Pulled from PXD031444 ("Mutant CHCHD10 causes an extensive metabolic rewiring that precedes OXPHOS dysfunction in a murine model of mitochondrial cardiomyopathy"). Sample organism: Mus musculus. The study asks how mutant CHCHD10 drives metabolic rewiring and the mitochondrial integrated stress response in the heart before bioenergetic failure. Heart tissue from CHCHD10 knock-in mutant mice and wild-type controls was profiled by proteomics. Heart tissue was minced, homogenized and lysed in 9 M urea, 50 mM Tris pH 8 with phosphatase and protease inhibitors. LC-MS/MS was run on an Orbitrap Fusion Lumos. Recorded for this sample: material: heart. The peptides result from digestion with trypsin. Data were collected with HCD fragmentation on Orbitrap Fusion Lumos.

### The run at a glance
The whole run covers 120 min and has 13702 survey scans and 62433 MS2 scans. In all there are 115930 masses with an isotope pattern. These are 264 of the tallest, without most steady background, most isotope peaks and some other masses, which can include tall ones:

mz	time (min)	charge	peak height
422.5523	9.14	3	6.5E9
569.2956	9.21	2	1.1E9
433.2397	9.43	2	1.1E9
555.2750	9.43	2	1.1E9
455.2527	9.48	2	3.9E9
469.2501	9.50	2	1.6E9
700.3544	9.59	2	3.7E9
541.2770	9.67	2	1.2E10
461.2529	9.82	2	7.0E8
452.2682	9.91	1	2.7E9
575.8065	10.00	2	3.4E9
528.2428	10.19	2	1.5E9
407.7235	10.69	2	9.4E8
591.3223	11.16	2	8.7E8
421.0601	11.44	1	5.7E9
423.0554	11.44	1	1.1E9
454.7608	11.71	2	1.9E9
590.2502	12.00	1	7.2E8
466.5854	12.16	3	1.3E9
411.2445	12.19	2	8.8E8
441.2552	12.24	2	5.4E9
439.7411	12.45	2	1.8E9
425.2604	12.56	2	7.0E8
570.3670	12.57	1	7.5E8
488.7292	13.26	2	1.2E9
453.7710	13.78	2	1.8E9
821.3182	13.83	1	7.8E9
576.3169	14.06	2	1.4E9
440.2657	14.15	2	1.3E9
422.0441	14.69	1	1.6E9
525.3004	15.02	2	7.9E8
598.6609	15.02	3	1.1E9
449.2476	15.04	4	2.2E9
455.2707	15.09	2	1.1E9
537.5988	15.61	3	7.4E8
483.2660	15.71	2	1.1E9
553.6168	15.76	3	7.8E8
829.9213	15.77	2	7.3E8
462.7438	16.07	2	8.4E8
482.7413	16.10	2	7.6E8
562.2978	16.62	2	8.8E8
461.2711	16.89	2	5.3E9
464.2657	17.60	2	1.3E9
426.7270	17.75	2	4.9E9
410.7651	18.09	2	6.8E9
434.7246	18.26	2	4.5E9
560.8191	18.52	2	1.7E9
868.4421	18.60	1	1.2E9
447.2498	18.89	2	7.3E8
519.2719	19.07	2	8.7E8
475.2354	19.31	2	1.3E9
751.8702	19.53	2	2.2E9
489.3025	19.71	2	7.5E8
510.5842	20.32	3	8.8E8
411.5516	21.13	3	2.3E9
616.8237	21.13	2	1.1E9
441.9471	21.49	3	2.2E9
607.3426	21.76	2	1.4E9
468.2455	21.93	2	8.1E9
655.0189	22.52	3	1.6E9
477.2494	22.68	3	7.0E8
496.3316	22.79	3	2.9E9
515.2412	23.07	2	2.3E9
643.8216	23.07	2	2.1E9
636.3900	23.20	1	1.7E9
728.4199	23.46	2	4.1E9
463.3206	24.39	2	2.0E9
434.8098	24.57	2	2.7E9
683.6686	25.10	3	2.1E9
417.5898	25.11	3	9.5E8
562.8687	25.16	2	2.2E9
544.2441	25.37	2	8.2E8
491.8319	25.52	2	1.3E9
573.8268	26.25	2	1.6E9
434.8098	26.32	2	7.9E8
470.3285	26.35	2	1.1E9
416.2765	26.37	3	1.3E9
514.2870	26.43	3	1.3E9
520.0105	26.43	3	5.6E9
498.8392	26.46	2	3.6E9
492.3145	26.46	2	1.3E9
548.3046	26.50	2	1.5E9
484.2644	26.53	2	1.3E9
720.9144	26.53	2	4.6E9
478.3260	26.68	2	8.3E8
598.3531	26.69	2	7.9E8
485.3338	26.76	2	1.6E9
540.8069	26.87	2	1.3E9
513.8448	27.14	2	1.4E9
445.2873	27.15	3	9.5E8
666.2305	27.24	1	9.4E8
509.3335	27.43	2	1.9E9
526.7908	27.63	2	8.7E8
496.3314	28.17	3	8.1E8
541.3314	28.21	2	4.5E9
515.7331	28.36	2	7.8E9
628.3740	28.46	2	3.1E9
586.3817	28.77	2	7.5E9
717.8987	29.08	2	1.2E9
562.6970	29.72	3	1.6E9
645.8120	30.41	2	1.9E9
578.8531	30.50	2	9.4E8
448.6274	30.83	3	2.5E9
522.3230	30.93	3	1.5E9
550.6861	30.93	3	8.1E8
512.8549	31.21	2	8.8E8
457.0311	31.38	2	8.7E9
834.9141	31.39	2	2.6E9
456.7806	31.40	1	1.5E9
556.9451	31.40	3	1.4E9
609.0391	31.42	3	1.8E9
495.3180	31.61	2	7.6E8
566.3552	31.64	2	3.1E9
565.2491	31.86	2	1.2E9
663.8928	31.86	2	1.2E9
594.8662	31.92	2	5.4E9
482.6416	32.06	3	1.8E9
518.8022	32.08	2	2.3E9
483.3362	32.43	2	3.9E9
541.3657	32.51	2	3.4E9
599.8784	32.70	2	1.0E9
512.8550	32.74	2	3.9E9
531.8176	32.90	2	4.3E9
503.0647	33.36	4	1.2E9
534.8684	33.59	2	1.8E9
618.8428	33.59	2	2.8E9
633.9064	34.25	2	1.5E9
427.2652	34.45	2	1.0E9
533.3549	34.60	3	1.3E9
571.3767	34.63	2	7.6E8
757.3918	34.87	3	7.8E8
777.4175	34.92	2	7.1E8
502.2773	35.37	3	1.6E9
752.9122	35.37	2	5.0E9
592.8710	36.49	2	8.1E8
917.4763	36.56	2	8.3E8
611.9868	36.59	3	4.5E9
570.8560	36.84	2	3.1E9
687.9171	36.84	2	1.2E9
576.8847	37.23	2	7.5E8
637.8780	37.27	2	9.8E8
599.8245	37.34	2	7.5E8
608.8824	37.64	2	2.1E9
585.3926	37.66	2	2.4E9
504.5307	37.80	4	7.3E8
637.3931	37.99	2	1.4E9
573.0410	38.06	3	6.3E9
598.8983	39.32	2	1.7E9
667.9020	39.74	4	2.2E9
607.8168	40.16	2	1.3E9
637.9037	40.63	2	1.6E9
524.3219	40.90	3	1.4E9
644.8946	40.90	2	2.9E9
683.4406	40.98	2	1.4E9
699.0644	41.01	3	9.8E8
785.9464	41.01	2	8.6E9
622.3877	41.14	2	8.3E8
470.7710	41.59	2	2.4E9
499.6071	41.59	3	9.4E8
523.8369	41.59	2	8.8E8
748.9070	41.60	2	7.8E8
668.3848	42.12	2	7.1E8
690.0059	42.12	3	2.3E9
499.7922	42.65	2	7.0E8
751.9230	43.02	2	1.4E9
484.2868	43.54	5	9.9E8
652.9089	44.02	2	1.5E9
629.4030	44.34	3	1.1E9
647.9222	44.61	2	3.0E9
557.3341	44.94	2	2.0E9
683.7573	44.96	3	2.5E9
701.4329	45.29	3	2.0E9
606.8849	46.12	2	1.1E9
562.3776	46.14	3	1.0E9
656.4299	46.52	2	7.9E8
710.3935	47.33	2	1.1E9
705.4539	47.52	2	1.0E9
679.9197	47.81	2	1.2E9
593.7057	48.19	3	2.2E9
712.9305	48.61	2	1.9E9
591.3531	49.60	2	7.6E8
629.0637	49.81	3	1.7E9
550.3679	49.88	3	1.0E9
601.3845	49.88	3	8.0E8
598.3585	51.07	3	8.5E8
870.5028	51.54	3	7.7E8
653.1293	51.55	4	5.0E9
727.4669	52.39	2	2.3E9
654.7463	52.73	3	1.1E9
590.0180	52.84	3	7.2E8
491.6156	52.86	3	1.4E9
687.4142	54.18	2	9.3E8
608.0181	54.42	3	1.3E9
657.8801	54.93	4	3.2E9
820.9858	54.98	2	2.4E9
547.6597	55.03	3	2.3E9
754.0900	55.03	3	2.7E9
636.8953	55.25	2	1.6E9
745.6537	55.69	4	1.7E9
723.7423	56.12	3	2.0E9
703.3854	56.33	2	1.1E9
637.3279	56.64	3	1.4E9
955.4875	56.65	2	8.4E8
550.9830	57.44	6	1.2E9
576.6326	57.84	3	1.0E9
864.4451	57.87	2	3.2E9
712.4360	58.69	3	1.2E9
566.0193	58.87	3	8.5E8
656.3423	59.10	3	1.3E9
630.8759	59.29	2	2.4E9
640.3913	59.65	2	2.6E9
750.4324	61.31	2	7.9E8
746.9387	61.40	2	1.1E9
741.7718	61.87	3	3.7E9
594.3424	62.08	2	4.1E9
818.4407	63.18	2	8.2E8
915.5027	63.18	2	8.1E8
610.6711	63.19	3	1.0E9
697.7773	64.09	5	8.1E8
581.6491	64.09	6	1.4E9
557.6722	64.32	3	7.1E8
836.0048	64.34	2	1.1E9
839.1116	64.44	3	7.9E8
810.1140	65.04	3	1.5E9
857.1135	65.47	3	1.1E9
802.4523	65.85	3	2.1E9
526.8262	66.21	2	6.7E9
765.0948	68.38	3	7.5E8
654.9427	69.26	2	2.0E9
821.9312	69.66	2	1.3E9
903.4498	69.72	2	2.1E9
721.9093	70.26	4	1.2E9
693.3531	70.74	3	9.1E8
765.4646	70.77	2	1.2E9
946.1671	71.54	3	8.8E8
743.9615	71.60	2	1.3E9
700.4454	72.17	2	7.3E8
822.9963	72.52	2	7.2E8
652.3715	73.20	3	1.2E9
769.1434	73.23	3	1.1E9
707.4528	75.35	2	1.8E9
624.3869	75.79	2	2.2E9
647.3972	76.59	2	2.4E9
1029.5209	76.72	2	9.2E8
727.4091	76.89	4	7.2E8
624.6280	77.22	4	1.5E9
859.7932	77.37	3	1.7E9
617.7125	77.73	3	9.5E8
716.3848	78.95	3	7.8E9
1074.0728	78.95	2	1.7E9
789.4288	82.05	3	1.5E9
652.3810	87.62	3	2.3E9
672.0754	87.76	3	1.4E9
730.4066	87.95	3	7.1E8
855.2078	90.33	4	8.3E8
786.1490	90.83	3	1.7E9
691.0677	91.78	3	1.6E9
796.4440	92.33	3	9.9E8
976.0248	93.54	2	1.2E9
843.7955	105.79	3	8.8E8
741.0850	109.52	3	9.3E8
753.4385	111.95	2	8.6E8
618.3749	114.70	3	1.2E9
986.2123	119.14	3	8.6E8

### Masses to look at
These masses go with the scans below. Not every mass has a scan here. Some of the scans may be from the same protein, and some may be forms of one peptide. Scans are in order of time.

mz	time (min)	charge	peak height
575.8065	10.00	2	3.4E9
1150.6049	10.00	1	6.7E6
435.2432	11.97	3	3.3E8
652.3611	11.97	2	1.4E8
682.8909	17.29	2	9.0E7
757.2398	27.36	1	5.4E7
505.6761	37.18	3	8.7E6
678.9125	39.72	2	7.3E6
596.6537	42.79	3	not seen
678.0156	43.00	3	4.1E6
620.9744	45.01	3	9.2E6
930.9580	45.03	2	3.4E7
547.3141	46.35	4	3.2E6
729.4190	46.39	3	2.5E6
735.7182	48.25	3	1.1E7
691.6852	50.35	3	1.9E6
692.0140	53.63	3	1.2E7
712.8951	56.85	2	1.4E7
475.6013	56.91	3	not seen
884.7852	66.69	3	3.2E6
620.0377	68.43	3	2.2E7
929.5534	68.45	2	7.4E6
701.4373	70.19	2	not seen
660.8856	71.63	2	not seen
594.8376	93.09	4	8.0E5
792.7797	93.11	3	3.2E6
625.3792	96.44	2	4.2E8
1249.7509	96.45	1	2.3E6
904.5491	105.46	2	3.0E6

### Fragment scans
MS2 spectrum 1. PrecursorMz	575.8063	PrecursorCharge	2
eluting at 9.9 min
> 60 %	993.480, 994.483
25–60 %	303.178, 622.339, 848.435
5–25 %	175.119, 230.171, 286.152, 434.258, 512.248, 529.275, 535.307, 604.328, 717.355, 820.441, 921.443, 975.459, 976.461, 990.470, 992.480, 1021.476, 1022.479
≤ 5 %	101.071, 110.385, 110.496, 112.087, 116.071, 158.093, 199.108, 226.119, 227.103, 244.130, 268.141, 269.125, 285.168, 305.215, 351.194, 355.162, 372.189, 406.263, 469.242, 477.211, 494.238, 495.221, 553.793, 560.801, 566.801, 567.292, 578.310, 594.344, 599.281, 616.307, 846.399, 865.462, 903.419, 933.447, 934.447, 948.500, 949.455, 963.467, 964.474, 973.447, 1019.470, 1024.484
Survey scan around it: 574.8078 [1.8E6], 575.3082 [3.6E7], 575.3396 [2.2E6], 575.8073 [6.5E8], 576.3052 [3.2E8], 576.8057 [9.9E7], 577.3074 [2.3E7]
Peptide call: [TMTpro]-ETSPEQR (very high, 99%)
From: Desmin (Des, P31001)
Assigned peaks: y1+ +R at 175.119, y2+ +Q at 303.178, y4+ +PE at 529.275, y5+ +S at 616.307, y6+ +T at 717.355, b1+ +[TMTpro]-E at 434.258, b2+ +T at 535.307, b3+ +S at 622.339, b5+ +PE at 848.435, y1-NH3+ at 158.093, y2-H2O+ at 285.168, y2-NH3+ at 286.152, y4-NH3+ at 512.248, y5-NH3+ at 599.281, b3-H2O+ at 604.328, a1+ at 406.263, a3+ at 594.344, a5+ at 820.441, p-H2O++ at 566.801, p-NH3++ at 567.292, internal PEQ at 355.162, Q immonium at 101.071, R-NH3 immonium at 112.087, tag ion at 305.215

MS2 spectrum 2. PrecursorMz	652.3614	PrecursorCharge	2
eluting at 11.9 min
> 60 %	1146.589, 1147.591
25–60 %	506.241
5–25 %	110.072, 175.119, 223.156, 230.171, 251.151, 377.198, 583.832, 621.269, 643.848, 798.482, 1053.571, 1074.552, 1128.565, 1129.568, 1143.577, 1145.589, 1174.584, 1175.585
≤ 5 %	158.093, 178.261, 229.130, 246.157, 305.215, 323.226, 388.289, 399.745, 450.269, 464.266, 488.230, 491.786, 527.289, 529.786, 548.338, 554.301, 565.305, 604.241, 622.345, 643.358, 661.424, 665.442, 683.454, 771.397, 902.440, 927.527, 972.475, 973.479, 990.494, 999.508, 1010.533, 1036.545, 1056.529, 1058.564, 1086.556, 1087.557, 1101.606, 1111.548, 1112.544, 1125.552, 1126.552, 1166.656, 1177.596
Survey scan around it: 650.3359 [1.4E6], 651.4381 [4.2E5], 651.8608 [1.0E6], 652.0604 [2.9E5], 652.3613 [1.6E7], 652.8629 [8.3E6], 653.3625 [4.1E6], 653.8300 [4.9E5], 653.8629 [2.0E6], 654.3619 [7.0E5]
Peptide call: HLK[TMTpro]DEMAR (very high, 99%)
From: Desmin (Des, P31001)
Assigned peaks: y1+ +R at 175.119, y2+ +A at 246.157, y3+ +M at 377.198, y4+ +E at 506.241, y5+ +D at 621.269, y6+ +K[TMTpro] at 1053.571, y6++ at 527.289, y7+ +L at 1166.656, y7++ at 583.832, b2+ +HL at 251.151, b3+ +K[TMTpro] at 683.454, b4+ +D at 798.482, b4++ at 399.745, b5+ +E at 927.527, b5++ at 464.266, b6+ +M at 1058.564, b6++ at 529.786, b7++ +A at 565.305, y1-NH3+ at 158.093, y2-NH3+ at 229.130, y4-H2O+ at 488.230, y5-NH3+ at 604.241, y6-NH3+ at 1036.545, b3-H2O+ at 665.442, a2+ at 223.156, p-H2O++ at 643.358, p-NH3++ at 643.848, internal LK[TMTpro]D at 661.424, H immonium at 110.072, tag ion at 305.215

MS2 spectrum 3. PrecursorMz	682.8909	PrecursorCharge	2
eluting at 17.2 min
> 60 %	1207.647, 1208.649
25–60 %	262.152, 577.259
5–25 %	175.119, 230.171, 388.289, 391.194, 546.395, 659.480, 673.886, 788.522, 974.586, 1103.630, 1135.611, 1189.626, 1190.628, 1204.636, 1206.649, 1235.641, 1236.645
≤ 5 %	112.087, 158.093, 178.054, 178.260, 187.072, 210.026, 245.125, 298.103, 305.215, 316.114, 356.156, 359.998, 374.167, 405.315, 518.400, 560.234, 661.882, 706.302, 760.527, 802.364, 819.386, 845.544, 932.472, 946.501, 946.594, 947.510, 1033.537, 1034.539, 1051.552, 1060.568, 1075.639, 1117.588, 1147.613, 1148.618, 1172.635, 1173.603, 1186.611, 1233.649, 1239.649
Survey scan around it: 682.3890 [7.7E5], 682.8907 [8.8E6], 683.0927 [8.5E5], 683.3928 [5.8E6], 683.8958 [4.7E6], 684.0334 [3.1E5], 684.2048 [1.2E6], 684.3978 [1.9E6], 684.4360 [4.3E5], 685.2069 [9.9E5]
Peptide call: [TMTpro]-KLLEGEESR (low, 60%); K[TMTpro]LLEGEESR (low, 40%)
From: Desmin (Des, P31001) (or a close relative)
Assigned peaks under the best match: y1+ +R at 175.119, y2+ +S at 262.152, y3+ +E at 391.194, y5+ +GE at 577.259, y6+ +E at 706.302, y7+ +L at 819.386, y8+ +L at 932.472, b2+ +[TMTpro]-KL at 546.395, b3+ +L at 659.480, b4+ +E at 788.522, b5+ +G at 845.544, b6+ +E at 974.586, b7+ +E at 1103.630, y1-NH3+ at 158.093, y2-NH3+ at 245.125, y3-NH3+ at 374.167, y5-NH3+ at 560.234, y7-NH3+ at 802.364, a1+ at 405.315, a2+ at 518.400, a4+ at 760.527, a6+ at 946.594, a7+ at 1075.639, p-H2O++ at 673.886, internal EGE-H2O at 298.103, internal EGE at 316.114, R-NH3 immonium at 112.087, tag ion at 305.215

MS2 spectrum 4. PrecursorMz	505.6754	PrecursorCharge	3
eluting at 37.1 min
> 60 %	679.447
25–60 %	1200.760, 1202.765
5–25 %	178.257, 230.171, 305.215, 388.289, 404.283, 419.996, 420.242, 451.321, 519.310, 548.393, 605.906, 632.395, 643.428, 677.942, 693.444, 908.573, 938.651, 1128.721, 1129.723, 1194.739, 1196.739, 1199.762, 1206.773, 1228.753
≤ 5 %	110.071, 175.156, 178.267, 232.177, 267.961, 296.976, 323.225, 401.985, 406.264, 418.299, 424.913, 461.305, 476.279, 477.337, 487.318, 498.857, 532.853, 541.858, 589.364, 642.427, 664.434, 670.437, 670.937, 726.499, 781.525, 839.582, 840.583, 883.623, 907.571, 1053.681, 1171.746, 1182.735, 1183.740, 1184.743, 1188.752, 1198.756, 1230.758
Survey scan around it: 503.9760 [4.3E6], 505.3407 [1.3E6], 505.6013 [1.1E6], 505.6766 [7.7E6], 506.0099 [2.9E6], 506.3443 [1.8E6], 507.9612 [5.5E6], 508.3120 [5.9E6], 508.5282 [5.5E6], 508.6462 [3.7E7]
Peptide call: no reliable match

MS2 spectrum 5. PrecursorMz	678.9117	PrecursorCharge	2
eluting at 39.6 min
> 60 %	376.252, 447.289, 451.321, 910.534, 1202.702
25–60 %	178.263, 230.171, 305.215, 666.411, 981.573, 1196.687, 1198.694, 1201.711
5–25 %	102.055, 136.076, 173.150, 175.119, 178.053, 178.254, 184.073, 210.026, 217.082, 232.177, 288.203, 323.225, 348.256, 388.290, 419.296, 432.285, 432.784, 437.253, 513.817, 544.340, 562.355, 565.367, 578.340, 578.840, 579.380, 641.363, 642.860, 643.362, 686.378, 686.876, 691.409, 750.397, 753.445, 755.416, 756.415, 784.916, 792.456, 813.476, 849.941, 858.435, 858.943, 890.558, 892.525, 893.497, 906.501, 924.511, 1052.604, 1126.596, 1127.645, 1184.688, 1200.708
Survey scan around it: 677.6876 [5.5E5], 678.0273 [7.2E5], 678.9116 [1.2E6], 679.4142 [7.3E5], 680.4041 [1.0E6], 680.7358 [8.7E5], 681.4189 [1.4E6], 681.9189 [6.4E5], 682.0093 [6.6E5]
Peptide call: [TMTpro]-AAPFTNK[TMTpro] (very high, 99%)
From: Coenzyme Q-binding protein COQ10 homolog B, mitochondrial (Coq10a, E9Q3H6)
Assigned peaks: y1+ +K[TMTpro] at 451.321, y2+ +N at 565.367, y3+ +T at 666.411, y4+ +F at 813.476, y5+ +P at 910.534, y6+ +A at 981.573, b1+ +[TMTpro]-A at 376.252, b2+ +A at 447.289, b3+ +P at 544.340, b4+ +F at 691.409, b5+ +T at 792.456, b6+ +N at 906.501, y5-H2O+ at 892.525, y5-NH3+ at 893.497, a1+ at 348.256, a2+ at 419.296, tag ion at 305.215

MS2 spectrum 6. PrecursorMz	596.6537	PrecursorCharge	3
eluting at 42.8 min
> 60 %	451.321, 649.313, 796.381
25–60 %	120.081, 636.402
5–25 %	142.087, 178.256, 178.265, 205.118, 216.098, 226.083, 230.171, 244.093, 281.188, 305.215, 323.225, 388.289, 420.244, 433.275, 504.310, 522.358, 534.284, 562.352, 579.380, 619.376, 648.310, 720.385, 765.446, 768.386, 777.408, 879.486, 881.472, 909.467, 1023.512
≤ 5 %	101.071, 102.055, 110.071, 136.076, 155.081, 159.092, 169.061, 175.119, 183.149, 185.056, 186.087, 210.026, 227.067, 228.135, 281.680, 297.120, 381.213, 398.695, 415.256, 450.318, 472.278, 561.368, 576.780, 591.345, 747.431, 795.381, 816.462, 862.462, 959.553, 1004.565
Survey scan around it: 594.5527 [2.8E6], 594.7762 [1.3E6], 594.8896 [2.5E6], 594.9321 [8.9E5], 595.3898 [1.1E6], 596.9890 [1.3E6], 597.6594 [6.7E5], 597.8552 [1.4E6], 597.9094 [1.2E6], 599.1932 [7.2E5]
Peptide call: [TMTpro]-DNDFINEGQK[TMTpro] (low, 50%); [TMTpro]-DNDFLNEGQK[TMTpro] (low, 50%)
From: Phosphatidylinositol 5-phosphate 4-kinase type-2 alpha (Pip4k2a, O70172) (or a close relative)
Assigned peaks under the best match: y1+ +K[TMTpro] at 451.321, y2+ +Q at 579.380, y3+ +G at 636.402, y4+ +E at 765.446, y5+ +N at 879.486, b1+ +[TMTpro]-D at 420.244, b2+ +N at 534.284, b3+ +D at 649.313, b4+ +F at 796.381, b5+ +I at 909.467, b6+ +N at 1023.512, y2-H2O+ at 561.368, y2-NH3+ at 562.352, y2-NH3++ at 281.680, y3-NH3+ at 619.376, y4-H2O+ at 747.431, y5-NH3+ at 862.462, a4+ at 768.386, a5+ at 881.472, internal GQ at 186.087, internal NE-CO at 216.098, internal NE-H2O at 226.083, internal IN at 228.135, internal NE at 244.093, Q immonium at 101.071, E immonium at 102.055, F immonium at 120.081, tag ion at 305.215

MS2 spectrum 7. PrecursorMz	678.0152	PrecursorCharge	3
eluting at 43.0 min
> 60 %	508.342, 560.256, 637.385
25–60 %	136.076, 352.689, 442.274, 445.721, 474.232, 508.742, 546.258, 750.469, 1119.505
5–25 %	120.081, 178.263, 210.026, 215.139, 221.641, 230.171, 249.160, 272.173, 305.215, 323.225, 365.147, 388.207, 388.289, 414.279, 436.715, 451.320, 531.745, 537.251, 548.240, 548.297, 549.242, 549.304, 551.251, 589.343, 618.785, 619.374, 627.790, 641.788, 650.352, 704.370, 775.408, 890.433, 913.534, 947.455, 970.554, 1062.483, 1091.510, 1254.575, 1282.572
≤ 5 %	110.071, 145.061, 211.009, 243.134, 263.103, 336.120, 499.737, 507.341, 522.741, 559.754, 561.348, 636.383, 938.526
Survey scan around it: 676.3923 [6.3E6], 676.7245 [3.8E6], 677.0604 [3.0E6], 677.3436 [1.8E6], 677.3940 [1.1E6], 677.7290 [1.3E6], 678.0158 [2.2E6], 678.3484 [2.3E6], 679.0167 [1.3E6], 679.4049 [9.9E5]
Peptide call: [TMTpro]-HFDADGNGYIEGK[TMTpro] as its M+1 isotope (high, 90%)
Assigned peaks: y1+ +K[TMTpro] at 451.320, y2+ +G at 508.342, y3+ +E at 637.385, y4+ +I at 750.469, y5+ +Y at 913.534, y6+ +G at 970.554, b1+ +[TMTpro]-H at 442.274, b1++ at 221.641, b2+ +F at 589.343, b3+ +D at 704.370, b3++ at 352.689, b4+ +A at 775.408, b4++ at 388.207, b5+ +D at 890.433, b5++ at 445.721, b6+ +G at 947.455, b6++ at 474.232, y3-H2O+ at 619.374, b5-H2O++ at 436.715, b7-NH3++ at 522.741, b8-NH3++ at 551.251, a1+ at 414.279, a2+ at 561.348, internal IE-CO at 215.139, internal IE at 243.134, internal FD at 263.103, H immonium at 110.071, F immonium at 120.081, Y immonium at 136.076, tag ion at 305.215

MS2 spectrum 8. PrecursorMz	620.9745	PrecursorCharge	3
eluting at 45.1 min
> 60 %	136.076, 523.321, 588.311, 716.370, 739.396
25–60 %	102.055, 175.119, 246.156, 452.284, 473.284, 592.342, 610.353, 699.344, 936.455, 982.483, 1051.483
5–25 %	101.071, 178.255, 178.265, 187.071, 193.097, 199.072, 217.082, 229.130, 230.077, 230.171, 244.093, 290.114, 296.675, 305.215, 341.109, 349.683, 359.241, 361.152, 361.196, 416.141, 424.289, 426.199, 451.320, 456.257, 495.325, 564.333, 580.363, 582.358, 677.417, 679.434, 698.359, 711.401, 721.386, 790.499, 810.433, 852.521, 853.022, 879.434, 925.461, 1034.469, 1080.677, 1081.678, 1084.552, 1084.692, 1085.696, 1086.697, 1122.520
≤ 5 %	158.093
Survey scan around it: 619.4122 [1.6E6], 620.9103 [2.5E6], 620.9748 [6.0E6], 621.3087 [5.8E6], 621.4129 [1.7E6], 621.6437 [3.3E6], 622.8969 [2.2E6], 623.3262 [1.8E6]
Peptide call: [TMTpro]-FASEAN[Deamidated]GYQDNIAR (very high, 99%)
From: Desmin (Des, P31001)
Assigned peaks: y1+ +R at 175.119, y2+ +A at 246.156, y3+ +I at 359.241, y4+ +N at 473.284, y5+ +D at 588.311, y6+ +Q at 716.370, y7+ +Y at 879.434, y8+ +G at 936.455, y9+ +N[Deamidated] at 1051.483, y10+ +A at 1122.520, b1+ +[TMTpro]-F at 452.284, b2+ +A at 523.321, b3+ +S at 610.353, b4+ +E at 739.396, b5+ +A at 810.433, b6+ +N[Deamidated] at 925.461, b7+ +G at 982.483, y1-NH3+ at 158.093, y2-NH3+ at 229.130, y4-NH3+ at 456.257, y6-H2O+ at 698.359, y6-NH3+ at 699.344, y6-H2O++ at 349.683, b3-H2O+ at 592.342, b4-H2O+ at 721.386, a1+ at 424.289, a2+ at 495.325, a3+ at 582.358, a4+ at 711.401, internal AN[Deamidated] at 187.071, internal SE-H2O at 199.072, internal SE at 217.082, internal DN at 230.077, internal QD at 244.093, Q immonium at 101.071, E immonium at 102.055, Y immonium at 136.076, tag ion at 305.215

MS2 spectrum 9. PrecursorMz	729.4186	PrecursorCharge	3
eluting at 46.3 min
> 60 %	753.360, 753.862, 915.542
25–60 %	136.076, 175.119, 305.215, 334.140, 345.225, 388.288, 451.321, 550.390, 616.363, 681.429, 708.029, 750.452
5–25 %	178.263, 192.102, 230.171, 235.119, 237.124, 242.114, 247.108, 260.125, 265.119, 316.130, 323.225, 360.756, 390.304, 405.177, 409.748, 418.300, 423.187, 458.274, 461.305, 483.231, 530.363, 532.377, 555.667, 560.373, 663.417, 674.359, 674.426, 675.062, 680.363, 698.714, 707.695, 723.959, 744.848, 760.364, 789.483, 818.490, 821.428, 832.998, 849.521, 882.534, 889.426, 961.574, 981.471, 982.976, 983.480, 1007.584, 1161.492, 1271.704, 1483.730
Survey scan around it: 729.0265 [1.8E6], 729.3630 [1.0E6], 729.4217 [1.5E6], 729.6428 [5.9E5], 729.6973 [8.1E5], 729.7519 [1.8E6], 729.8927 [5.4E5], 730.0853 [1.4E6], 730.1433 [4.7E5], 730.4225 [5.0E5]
Peptide call: YTSAVSMVK[TMTpro]PHMVK[TMTpro] (very high, 99%)
From: Coenzyme Q-binding protein COQ10 homolog B, mitochondrial (Coq10a, E9Q3H6)
Assigned peaks: y1+ +K[TMTpro] at 451.321, y2+ +V at 550.390, y3+ +M at 681.429, y4+ +H at 818.490, y4++ at 409.748, y5+ +P at 915.542, y5++ at 458.274, y6++ +K[TMTpro] at 674.426, y7++ +V at 723.959, y8++ +M at 789.483, y9++ +S at 832.998, y10++ +V at 882.534, y12++ +SA at 961.574, y13+++ +T at 675.062, b2+ +YT at 265.119, b4+ +SA at 423.187, b9+ at 1271.704, y2-H2O+ at 532.377, y3-H2O+ at 663.417, b2-H2O+ at 247.108, b3-H2O+ at 334.140, b4-H2O+ at 405.177, a2+ at 237.124, internal TSA-H2O at 242.114, internal TSA at 260.125, internal SMVK[TMTpro] at 750.452, Y immonium at 136.076, tag ion at 305.215

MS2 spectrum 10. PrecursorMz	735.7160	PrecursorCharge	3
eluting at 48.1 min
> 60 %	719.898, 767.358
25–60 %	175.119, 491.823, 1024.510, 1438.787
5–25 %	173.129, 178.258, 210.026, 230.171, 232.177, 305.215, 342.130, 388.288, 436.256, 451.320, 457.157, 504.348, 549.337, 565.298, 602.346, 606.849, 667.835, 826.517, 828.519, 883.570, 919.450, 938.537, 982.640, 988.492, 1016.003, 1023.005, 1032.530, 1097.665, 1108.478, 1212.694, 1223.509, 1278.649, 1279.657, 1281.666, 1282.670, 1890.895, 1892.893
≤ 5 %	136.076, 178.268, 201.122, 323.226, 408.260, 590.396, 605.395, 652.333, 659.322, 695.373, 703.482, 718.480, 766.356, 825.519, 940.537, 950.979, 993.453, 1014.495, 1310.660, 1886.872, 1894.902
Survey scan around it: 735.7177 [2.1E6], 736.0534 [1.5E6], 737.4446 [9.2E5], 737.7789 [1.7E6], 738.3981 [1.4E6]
Peptide call: [TMTpro]-MESDPEDDVYLK[TMTpro]R (very high, 99%)
From: Large ribosomal subunit protein uL1m (Mrpl1, Q99N96)
Assigned peaks: y1+ +R at 175.119, y4+ +YLK[TMTpro] at 883.570, y5+ +V at 982.640, y5++ at 491.823, y6+ +D at 1097.665, y6++ at 549.337, y7+ +D at 1212.694, y7++ at 606.849, y9+ +PE at 1438.787, y9++ at 719.898, b1+ +[TMTpro]-M at 436.256, b2+ +E at 565.298, b3+ +S at 652.333, b4+ +D at 767.358, b6+ +PE at 993.453, b7+ +D at 1108.478, b8+ +D at 1223.509, y2-NH3+ at 590.396, y3-NH3+ at 703.482, a1+ at 408.260, internal DPE at 342.130, internal DPED at 457.157, Y immonium at 136.076, tag ion at 305.215

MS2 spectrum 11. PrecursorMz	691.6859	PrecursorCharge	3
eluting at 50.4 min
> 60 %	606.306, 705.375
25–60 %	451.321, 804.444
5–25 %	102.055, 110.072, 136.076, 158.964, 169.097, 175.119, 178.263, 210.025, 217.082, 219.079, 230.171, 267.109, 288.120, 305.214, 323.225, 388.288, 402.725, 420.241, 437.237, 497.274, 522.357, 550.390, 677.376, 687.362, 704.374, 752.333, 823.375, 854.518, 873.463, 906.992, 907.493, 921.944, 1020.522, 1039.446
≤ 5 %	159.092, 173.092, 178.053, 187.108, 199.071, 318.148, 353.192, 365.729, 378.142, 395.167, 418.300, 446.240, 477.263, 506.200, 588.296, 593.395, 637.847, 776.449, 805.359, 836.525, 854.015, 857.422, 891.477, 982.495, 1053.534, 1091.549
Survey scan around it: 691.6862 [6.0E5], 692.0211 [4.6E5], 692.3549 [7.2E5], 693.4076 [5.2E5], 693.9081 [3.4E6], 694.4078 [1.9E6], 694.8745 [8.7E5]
Peptide call: [TMTpro]-DGEVVSEATQQQHEVL (very high, 99%)
From: Desmin (Des, P31001)
Assigned peaks: y4+ at 497.274, y8+ at 982.495, y9+ +A at 1053.534, b1+ +[TMTpro]-D at 420.241, b2+ +G at 477.263, b3+ +E at 606.306, b4+ +V at 705.375, b5+ +V at 804.444, b6+ +S at 891.477, b7+ +E at 1020.522, b8+ +A at 1091.549, b13++ at 857.422, b14++ +E at 921.944, b3-H2O+ at 588.296, b4-H2O+ at 687.362, b6-H2O+ at 873.463, a4+ at 677.376, a5+ at 776.449, internal VS-H2O at 169.097, internal AT at 173.092, internal VS at 187.108, internal SE-H2O at 199.071, internal SE at 217.082, internal HE at 267.109, internal SEA at 288.120, internal QHE at 395.167, E immonium at 102.055, H immonium at 110.072, tag ion at 305.214

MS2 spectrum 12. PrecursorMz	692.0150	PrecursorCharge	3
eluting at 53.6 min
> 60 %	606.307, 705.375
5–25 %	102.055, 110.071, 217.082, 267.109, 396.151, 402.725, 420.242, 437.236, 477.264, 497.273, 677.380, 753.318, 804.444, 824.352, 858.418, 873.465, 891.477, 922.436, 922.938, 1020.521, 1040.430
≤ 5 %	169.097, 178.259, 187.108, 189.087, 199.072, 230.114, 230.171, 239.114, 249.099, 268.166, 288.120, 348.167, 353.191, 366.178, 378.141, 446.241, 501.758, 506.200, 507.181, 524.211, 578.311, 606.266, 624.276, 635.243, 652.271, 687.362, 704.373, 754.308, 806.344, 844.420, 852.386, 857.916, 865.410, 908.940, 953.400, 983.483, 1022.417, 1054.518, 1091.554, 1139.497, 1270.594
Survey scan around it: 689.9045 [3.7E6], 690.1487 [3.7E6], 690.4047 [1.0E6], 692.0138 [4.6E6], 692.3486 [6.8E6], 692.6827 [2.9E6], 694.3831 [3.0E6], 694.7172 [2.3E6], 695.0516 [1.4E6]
Peptide call: [TMTpro]-DGEVVSEATQQQ[Deamidated]HEVL (low, 40%); [TMTpro]-DGEVVSEATQQ[Deamidated]QHEVL (low, 40%); [TMTpro]-DGEVVSEATQ[Deamidated]QQHEVL (very low, 15%)
From: Desmin (Des, P31001)
Assigned peaks under the best match: y4+ at 497.273, y8+ at 983.483, y9+ +A at 1054.518, y11+ +SE at 1270.594, b1+ +[TMTpro]-D at 420.242, b2+ +G at 477.264, b3+ +E at 606.307, b4+ +V at 705.375, b5+ +V at 804.444, b6+ +S at 891.477, b7+ +E at 1020.521, b8+ +A at 1091.554, b13++ at 857.916, b14++ +E at 922.436, y7-NH3+ at 865.410, b4-H2O+ at 687.362, b6-H2O+ at 873.465, a3+ at 578.311, a4+ at 677.380, internal VS-H2O at 169.097, internal VS at 187.108, internal SE-CO at 189.087, internal SE-H2O at 199.072, internal SE at 217.082, internal TQ at 230.114, internal Q[Deamidated]H-CO at 239.114, internal Q[Deamidated]H at 267.109, internal SEA at 288.120, internal HEV-H2O at 348.167, internal HEV at 366.178, internal Q[Deamidated]HE-H2O at 378.141, internal Q[Deamidated]HE at 396.151, internal QQ[Deamidated]HE at 524.211, E immonium at 102.055, H immonium at 110.071, b13++ isotope at 858.418, b14++ isotope at 922.938

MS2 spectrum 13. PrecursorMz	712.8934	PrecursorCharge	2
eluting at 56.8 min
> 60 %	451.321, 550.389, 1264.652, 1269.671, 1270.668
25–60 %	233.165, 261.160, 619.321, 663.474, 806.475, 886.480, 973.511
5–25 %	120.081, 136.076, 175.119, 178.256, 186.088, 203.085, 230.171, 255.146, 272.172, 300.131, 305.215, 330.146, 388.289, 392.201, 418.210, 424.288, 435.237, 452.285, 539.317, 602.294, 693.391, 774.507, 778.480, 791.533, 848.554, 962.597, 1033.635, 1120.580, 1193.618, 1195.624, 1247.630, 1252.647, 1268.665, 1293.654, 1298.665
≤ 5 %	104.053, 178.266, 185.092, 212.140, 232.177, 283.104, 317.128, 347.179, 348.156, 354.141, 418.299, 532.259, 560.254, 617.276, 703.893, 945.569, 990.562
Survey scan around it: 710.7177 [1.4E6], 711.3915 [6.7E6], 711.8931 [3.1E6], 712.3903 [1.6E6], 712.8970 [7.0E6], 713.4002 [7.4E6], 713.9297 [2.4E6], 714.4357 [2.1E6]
Peptide call: [TMTpro]-FSPGIPSYPR (high, 90%)
From: Coenzyme Q-binding protein COQ10 homolog B, mitochondrial (Coq10a, E9Q3H6)
Assigned peaks: y1+ +R at 175.119, y2+ +P at 272.172, y3+ +Y at 435.237, y5+ +PS at 619.321, y8+ +PGI at 886.480, y9+ +S at 973.511, b1+ +[TMTpro]-F at 452.285, b2+ +S at 539.317, b4+ +PG at 693.391, b5+ +I at 806.475, b7+ +PS at 990.562, y2-NH3+ at 255.146, y3-NH3+ at 418.210, y5-NH3+ at 602.294, a1+ at 424.288, a5+ at 778.480, p-H2O++ at 703.893, internal PSY-H2O at 330.146, internal PSY at 348.156, F immonium at 120.081, Y immonium at 136.076, tag ion at 305.215

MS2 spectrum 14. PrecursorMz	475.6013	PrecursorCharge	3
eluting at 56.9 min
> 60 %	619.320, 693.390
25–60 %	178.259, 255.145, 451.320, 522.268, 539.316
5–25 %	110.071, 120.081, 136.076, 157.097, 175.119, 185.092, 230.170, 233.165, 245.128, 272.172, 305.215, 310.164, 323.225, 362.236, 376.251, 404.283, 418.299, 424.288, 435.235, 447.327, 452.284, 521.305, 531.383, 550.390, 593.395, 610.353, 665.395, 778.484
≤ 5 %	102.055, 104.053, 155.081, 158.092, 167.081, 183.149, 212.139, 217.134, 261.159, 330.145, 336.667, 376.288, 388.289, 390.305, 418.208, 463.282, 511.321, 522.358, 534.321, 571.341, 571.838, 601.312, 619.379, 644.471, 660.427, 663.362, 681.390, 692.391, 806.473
Same neutral mass as scan 13, in a different charge state and at about the same time. Recurring here: that scan's b1+, b2+, b4+, b5+, y1+, y2+, y3+ and y5+.
Peptide call: [TMTpro]-FSPGIPSYPR (very high, 99%)
From: Coenzyme Q-binding protein COQ10 homolog B, mitochondrial (Coq10a, E9Q3H6)
Assigned peaks: y1+ +R at 175.119, y2+ +P at 272.172, y3+ +Y at 435.235, y4+ +S at 522.268, y5+ +P at 619.320, y5++ at 310.164, b1+ +[TMTpro]-F at 452.284, b2+ +S at 539.316, b4+ +PG at 693.390, b5+ +I at 806.473, y1-NH3+ at 158.092, y2-NH3+ at 255.145, y3-NH3+ at 418.208, y5-H2O+ at 601.312, b2-H2O+ at 521.305, a1+ at 424.288, a2+ at 511.321, a4+ at 665.395, a5+ at 778.484, internal PG at 155.081, internal SP-CO at 157.097, internal SP-H2O at 167.081, internal SP at 185.092, F immonium at 120.081, Y immonium at 136.076, tag ion at 305.215

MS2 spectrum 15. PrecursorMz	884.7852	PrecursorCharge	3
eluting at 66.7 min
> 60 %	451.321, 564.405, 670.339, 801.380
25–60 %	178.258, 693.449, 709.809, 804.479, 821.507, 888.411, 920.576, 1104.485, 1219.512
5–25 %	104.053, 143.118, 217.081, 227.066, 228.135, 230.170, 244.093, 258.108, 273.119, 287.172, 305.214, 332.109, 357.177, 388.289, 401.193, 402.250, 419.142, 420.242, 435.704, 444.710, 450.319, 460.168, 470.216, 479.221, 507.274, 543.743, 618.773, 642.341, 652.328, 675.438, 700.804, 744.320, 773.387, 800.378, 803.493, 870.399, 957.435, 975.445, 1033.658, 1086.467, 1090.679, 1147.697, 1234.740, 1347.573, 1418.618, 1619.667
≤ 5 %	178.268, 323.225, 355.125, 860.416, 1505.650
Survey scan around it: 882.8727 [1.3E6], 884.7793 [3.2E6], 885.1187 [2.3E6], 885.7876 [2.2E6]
Peptide call: [TMTpro]-DSYMSSEDQASGGIVQELK[TMTpro] (very high, 99%)
From: Complement C1q and tumor necrosis factor-related protein 9 (C1qtnf9, Q4ZJN1)
Assigned peaks: y1+ +K[TMTpro] at 451.321, y2+ +L at 564.405, y3+ +E at 693.449, y4+ +Q at 821.507, y5+ +V at 920.576, y6+ +I at 1033.658, y7+ +G at 1090.679, y8+ +G at 1147.697, y9+ +S at 1234.740, b1+ +[TMTpro]-D at 420.242, b2+ +S at 507.274, b3+ +Y at 670.339, b4+ +M at 801.380, b5+ +S at 888.411, b6+ +S at 975.445, b7+ +E at 1104.485, b8+ +D at 1219.512, b9+ +Q at 1347.573, b10+ +A at 1418.618, b11+ +S at 1505.650, y3-H2O+ at 675.438, y4-H2O+ at 803.493, y4-NH3+ at 804.479, y4-H2O++ at 402.250, b3-H2O+ at 652.328, b5-H2O+ at 870.399, b6-H2O+ at 957.435, b7-H2O+ at 1086.467, a3+ at 642.341, a4+ at 773.387, a5+ at 860.416, internal SE at 217.081, internal VQ at 228.135, internal DQ at 244.093, internal QE at 258.108, internal ASGG at 273.119, internal SED at 332.109, internal VQE at 357.177, internal SSED at 419.142, internal SEDQ at 460.168, M immonium at 104.053, tag ion at 305.214

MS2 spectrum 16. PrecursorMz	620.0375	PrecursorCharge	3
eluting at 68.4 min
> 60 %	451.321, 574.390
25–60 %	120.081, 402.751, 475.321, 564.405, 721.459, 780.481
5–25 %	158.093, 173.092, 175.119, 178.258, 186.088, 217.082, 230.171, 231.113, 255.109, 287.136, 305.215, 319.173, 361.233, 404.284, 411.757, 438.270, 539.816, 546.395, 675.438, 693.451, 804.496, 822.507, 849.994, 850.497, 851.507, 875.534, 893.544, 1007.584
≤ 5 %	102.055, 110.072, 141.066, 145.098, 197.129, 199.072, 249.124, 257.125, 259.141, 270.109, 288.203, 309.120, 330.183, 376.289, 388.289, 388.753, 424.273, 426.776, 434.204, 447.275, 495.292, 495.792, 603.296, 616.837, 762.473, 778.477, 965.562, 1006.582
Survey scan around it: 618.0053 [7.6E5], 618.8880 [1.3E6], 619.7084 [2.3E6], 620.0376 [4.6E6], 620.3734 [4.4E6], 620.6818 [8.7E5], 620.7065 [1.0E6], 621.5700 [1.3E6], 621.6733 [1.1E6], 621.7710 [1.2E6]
Peptide call: [TMTpro]-VAVFTANASEIK[TMTpro] (very high, 99%)
From: Large ribosomal subunit protein uL1m (Mrpl1, Q99N96)
Assigned peaks: y1+ +K[TMTpro] at 451.321, y2+ +I at 564.405, y3+ +E at 693.451, y4+ +S at 780.481, y6+ +NA at 965.562, b1+ +[TMTpro]-V at 404.284, b2+ +A at 475.321, b3+ +V at 574.390, b4+ +F at 721.459, b5+ +T at 822.507, b6+ +A at 893.544, b7+ +N at 1007.584, y3-H2O+ at 675.438, y4-H2O+ at 762.473, b5-H2O+ at 804.496, b6-H2O+ at 875.534, a1+ at 376.289, a3+ at 546.395, internal TA-CO at 145.098, internal AN-CO at 158.093, internal TA at 173.092, internal AN at 186.088, internal SE-H2O at 199.072, internal SE at 217.082, internal FT-H2O at 231.113, internal FT at 249.124, internal ANA at 257.125, internal TAN at 287.136, internal FTAN at 434.204, E immonium at 102.055, F immonium at 120.081, tag ion at 305.215

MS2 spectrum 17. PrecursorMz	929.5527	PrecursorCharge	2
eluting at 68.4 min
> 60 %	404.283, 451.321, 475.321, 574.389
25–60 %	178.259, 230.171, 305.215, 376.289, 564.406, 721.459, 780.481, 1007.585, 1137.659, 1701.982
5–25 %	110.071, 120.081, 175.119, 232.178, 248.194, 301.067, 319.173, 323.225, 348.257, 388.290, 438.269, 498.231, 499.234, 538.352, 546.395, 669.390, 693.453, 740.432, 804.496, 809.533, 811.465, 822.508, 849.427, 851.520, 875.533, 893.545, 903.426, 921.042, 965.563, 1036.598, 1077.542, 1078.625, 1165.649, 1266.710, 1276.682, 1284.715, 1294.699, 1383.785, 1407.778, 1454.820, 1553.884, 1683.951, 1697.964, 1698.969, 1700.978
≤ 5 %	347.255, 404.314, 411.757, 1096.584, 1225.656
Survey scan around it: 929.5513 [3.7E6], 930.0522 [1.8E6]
The same neutral mass as scan 16, in a different charge state and at about the same time. Recurring here: scan 16's b5+, b6+, b7+, y1+, y2+, y3+, y4+ and y6+.
Peptide call: [TMTpro]-VAVFTANASEIK[TMTpro] (very high, 99%)
From: Large ribosomal subunit protein uL1m (Mrpl1, Q99N96)
Assigned peaks: y1+ +K[TMTpro] at 451.321, y2+ +I at 564.406, y3+ +E at 693.453, y4+ +S at 780.481, y5+ +A at 851.520, y6+ +N at 965.563, y7+ +A at 1036.598, y9+ +FT at 1284.715, y10+ +V at 1383.785, y11+ +A at 1454.820, b1+ +[TMTpro]-V at 404.283, b2+ +A at 475.321, b3+ +V at 574.389, b4+ +F at 721.459, b5+ +T at 822.508, b6+ +A at 893.545, b7+ +N at 1007.585, b8+ +A at 1078.625, b9+ +S at 1165.649, b10+ +E at 1294.699, b11+ +I at 1407.778, y9-H2O+ at 1266.710, b5-H2O+ at 804.496, b6-H2O+ at 875.533, b10-H2O+ at 1276.682, a1+ at 376.289, a3+ at 546.395, a9+ at 1137.659, p-NH3++ at 921.042, F immonium at 120.081, tag ion at 305.215

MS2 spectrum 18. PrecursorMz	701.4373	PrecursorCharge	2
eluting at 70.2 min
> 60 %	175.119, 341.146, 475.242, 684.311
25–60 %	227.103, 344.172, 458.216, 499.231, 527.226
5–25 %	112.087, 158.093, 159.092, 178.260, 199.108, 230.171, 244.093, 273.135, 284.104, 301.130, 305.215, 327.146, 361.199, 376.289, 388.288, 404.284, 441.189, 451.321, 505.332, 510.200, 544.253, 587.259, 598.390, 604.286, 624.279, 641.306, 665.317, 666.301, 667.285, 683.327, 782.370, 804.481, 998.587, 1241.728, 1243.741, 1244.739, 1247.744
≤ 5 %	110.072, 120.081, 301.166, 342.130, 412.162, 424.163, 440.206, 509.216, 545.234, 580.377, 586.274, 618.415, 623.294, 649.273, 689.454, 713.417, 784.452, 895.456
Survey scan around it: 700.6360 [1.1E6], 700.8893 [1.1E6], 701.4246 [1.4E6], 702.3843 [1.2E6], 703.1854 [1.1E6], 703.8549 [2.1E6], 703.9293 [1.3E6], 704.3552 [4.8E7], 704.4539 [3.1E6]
Peptide call: [TMTpro]-VTLADFK[TMTpro] (high, 90%)
From: Segment polarity protein dishevelled homolog DVL-3 (Dvl3, Q61062) (or a close relative)
Assigned peaks: y1+ +K[TMTpro] at 451.321, y2+ +F at 598.390, y3+ +D at 713.417, y4+ +A at 784.452, y6+ +TL at 998.587, b1+ +[TMTpro]-V at 404.284, b2+ +T at 505.332, b3+ +L at 618.415, b4+ +A at 689.454, b5+ +D at 804.481, y2-H2O+ at 580.377, a1+ at 376.289, F immonium at 120.081, tag ion at 305.215

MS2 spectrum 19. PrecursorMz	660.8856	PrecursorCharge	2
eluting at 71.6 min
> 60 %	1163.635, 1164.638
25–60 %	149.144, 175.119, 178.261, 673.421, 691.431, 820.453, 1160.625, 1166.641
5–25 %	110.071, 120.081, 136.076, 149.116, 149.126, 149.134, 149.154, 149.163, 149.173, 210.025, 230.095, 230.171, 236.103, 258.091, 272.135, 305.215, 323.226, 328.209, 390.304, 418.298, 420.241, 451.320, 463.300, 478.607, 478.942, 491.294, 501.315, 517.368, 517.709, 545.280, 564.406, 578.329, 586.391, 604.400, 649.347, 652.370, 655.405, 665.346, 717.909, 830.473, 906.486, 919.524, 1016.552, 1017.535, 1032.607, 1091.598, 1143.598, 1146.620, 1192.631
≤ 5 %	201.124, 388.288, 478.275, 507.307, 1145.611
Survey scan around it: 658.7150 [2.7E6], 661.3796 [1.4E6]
Peptide call: [TMTpro]-WSLEVLNR (very high, 99%)
From: Rab-like protein 3 (Rabl3, Q9D4V7)
Assigned peaks: y1+ +R at 175.119, y4+ +VLN at 501.315, y7+ +SLE at 830.473, b1+ +[TMTpro]-W at 491.294, b2+ +S at 578.329, b4+ +LE at 820.453, b5+ +V at 919.524, b6+ +L at 1032.607, y2-NH3+ at 272.135, a1+ at 463.300, p-NH3++ at 652.370, tag ion at 305.215

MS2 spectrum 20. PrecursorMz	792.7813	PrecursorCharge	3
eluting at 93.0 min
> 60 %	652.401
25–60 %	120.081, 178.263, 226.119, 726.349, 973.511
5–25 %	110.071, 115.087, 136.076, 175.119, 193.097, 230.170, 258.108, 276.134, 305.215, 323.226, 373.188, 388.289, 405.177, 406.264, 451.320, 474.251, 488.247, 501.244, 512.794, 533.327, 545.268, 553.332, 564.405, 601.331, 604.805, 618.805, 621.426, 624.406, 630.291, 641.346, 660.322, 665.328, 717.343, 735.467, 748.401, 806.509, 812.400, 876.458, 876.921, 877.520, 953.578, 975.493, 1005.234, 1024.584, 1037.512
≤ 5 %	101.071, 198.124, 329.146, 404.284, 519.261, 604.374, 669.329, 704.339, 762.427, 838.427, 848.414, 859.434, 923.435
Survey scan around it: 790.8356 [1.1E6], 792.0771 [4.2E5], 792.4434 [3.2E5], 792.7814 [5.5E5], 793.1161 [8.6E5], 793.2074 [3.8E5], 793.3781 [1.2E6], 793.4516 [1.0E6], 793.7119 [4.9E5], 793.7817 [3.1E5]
Peptide call: [TMTpro]-TFVPQFQEAAFANGK[TMTpro]L (very high, 99%)
From: BRISC and BRCA1-A complex member 2 (Babam2, Q8K3W0)
Assigned peaks: y2+ +K[TMTpro]L at 564.405, y3+ +G at 621.426, y4+ +N at 735.467, y5+ +A at 806.509, y6+ +F at 953.578, b1+ +[TMTpro]-T at 406.264, b2+ +F at 553.332, b3+ +V at 652.401, b5+ +PQ at 877.520, b6+ +F at 1024.584, a3+ at 624.406, internal QEA at 329.146, internal PQF at 373.188, internal FQE at 405.177, internal PQFQ at 501.244, internal NGK[TMTpro] at 604.374, internal PQFQE at 630.291, Q immonium at 101.071, F immonium at 120.081, tag ion at 305.215

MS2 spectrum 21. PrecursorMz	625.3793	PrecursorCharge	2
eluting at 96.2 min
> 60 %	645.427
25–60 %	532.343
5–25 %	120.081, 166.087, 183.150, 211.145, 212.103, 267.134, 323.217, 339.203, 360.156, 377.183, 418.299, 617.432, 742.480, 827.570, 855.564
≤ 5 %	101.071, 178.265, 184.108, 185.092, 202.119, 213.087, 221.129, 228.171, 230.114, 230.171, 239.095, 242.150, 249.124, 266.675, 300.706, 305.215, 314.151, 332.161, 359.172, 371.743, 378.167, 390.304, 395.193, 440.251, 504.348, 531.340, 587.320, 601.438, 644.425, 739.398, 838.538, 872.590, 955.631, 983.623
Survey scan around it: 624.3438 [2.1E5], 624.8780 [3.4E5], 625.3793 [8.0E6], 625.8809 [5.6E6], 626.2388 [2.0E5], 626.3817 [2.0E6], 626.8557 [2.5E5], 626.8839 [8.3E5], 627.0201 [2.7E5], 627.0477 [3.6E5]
Peptide call: [TMTpro]-INLPIQTF (very high, 99%)
From: Desmin (Des, P31001)
Assigned peaks: y1+ +F at 166.087, y2+ +T at 267.134, y3+ +Q at 395.193, b1+ +[TMTpro]-I at 418.299, b2+ +N at 532.343, b3+ +L at 645.427, b4+ +P at 742.480, b5+ +I at 855.564, b6+ +Q at 983.623, y2-H2O+ at 249.124, y3-H2O+ at 377.183, y3-NH3+ at 378.167, y5-H2O+ at 587.320, b5-NH3+ at 838.538, a1+ at 390.304, a2+ at 504.348, a3+ at 617.432, a5+ at 827.570, a6+ at 955.631, internal LP-CO at 183.150, internal QT-CO at 202.119, internal LP at 211.145, internal QT-H2O at 212.103, internal QT at 230.114, internal IQ at 242.150, internal PIQ at 339.203, internal PIQT at 440.251, Q immonium at 101.071, F immonium at 120.081, tag ion at 305.215

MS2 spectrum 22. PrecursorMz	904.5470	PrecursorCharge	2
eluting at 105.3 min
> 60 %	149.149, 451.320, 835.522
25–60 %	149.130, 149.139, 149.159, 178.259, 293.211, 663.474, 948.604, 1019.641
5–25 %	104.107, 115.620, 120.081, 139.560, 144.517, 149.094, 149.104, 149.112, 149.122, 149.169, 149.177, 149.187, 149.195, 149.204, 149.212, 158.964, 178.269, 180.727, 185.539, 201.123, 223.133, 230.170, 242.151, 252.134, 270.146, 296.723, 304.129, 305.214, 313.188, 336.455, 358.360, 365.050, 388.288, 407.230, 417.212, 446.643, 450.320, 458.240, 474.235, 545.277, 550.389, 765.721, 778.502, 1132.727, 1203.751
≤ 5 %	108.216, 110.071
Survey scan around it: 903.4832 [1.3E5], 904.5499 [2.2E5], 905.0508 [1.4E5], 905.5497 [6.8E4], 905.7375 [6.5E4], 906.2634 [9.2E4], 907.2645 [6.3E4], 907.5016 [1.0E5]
Peptide call: no peptide assigned

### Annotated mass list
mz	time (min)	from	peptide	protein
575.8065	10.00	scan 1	[TMTpro]-ETSPEQR	Des
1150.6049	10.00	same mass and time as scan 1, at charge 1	[TMTpro]-ETSPEQR	Des
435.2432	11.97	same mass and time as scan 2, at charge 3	HLK[TMTpro]DEMAR	Des
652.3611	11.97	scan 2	HLK[TMTpro]DEMAR	Des
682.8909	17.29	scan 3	[TMTpro]-KLLEGEESR (site uncertain)	Des (or a close relative)
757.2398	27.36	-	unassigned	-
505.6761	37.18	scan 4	unassigned	-
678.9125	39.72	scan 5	[TMTpro]-AAPFTNK[TMTpro]	Coq10a
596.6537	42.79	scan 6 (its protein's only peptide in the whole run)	[TMTpro]-DNDFINEGQK[TMTpro] (I or L uncertain)	Pip4k2a (or a close relative) (rests on one peptide)
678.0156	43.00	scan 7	[TMTpro]-HFDADGNGYIEGK[TMTpro] as its M+1 isotope	-
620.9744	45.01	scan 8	[TMTpro]-FASEAN[Deamidated]GYQDNIAR	Des
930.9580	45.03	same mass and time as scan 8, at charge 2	[TMTpro]-FASEAN[Deamidated]GYQDNIAR	Des
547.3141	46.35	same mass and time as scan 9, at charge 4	YTSAVSMVK[TMTpro]PHMVK[TMTpro]	Coq10a
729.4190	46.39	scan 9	YTSAVSMVK[TMTpro]PHMVK[TMTpro]	Coq10a
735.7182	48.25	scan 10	[TMTpro]-MESDPEDDVYLK[TMTpro]R	Mrpl1
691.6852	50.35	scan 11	[TMTpro]-DGEVVSEATQQQHEVL	Des
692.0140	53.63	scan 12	[TMTpro]-DGEVVSEATQQQ[Deamidated]HEVL (site uncertain)	Des
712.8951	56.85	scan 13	[TMTpro]-FSPGIPSYPR	Coq10a
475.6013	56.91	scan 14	[TMTpro]-FSPGIPSYPR	Coq10a
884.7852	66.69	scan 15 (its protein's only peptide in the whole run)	[TMTpro]-DSYMSSEDQASGGIVQELK[TMTpro]	C1qtnf9 (rests on one peptide)
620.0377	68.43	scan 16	[TMTpro]-VAVFTANASEIK[TMTpro]	Mrpl1
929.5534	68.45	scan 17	[TMTpro]-VAVFTANASEIK[TMTpro]	Mrpl1
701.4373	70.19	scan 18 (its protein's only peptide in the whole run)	[TMTpro]-VTLADFK[TMTpro]	Dvl3 (or a close relative) (rests on one peptide)
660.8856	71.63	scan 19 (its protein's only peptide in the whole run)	[TMTpro]-WSLEVLNR	Rabl3 (rests on one peptide)
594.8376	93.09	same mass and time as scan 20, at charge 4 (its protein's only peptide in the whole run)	[TMTpro]-TFVPQFQEAAFANGK[TMTpro]L	Babam2 (rests on one peptide)
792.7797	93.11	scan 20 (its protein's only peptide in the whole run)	[TMTpro]-TFVPQFQEAAFANGK[TMTpro]L	Babam2 (rests on one peptide)
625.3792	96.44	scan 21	[TMTpro]-INLPIQTF	Des
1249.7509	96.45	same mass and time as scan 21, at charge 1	[TMTpro]-INLPIQTF	Des
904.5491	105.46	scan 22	unassigned	-

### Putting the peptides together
- Scans 1, 2, 3, 8, 11, 12 and 21: 6 peptides of Desmin (Des, P31001). These scans cover residues 355-368, 375-382, 406-422, 429-435 and 454-469 of its 469 residues. 1 of the peptides could also come from a close relative.
- Scans 5, 9, 13 and 14: 3 peptides of Coenzyme Q-binding protein COQ10 homolog B, mitochondrial (Coq10a, E9Q3H6). These scans cover residues 79-85, 157-170 and 188-197 of its 259 residues.
- Scans 10, 16 and 17: 2 peptides of Large ribosomal subunit protein uL1m (Mrpl1, Q99N96). These scans cover residues 83-95 and 162-173 of its 336 residues.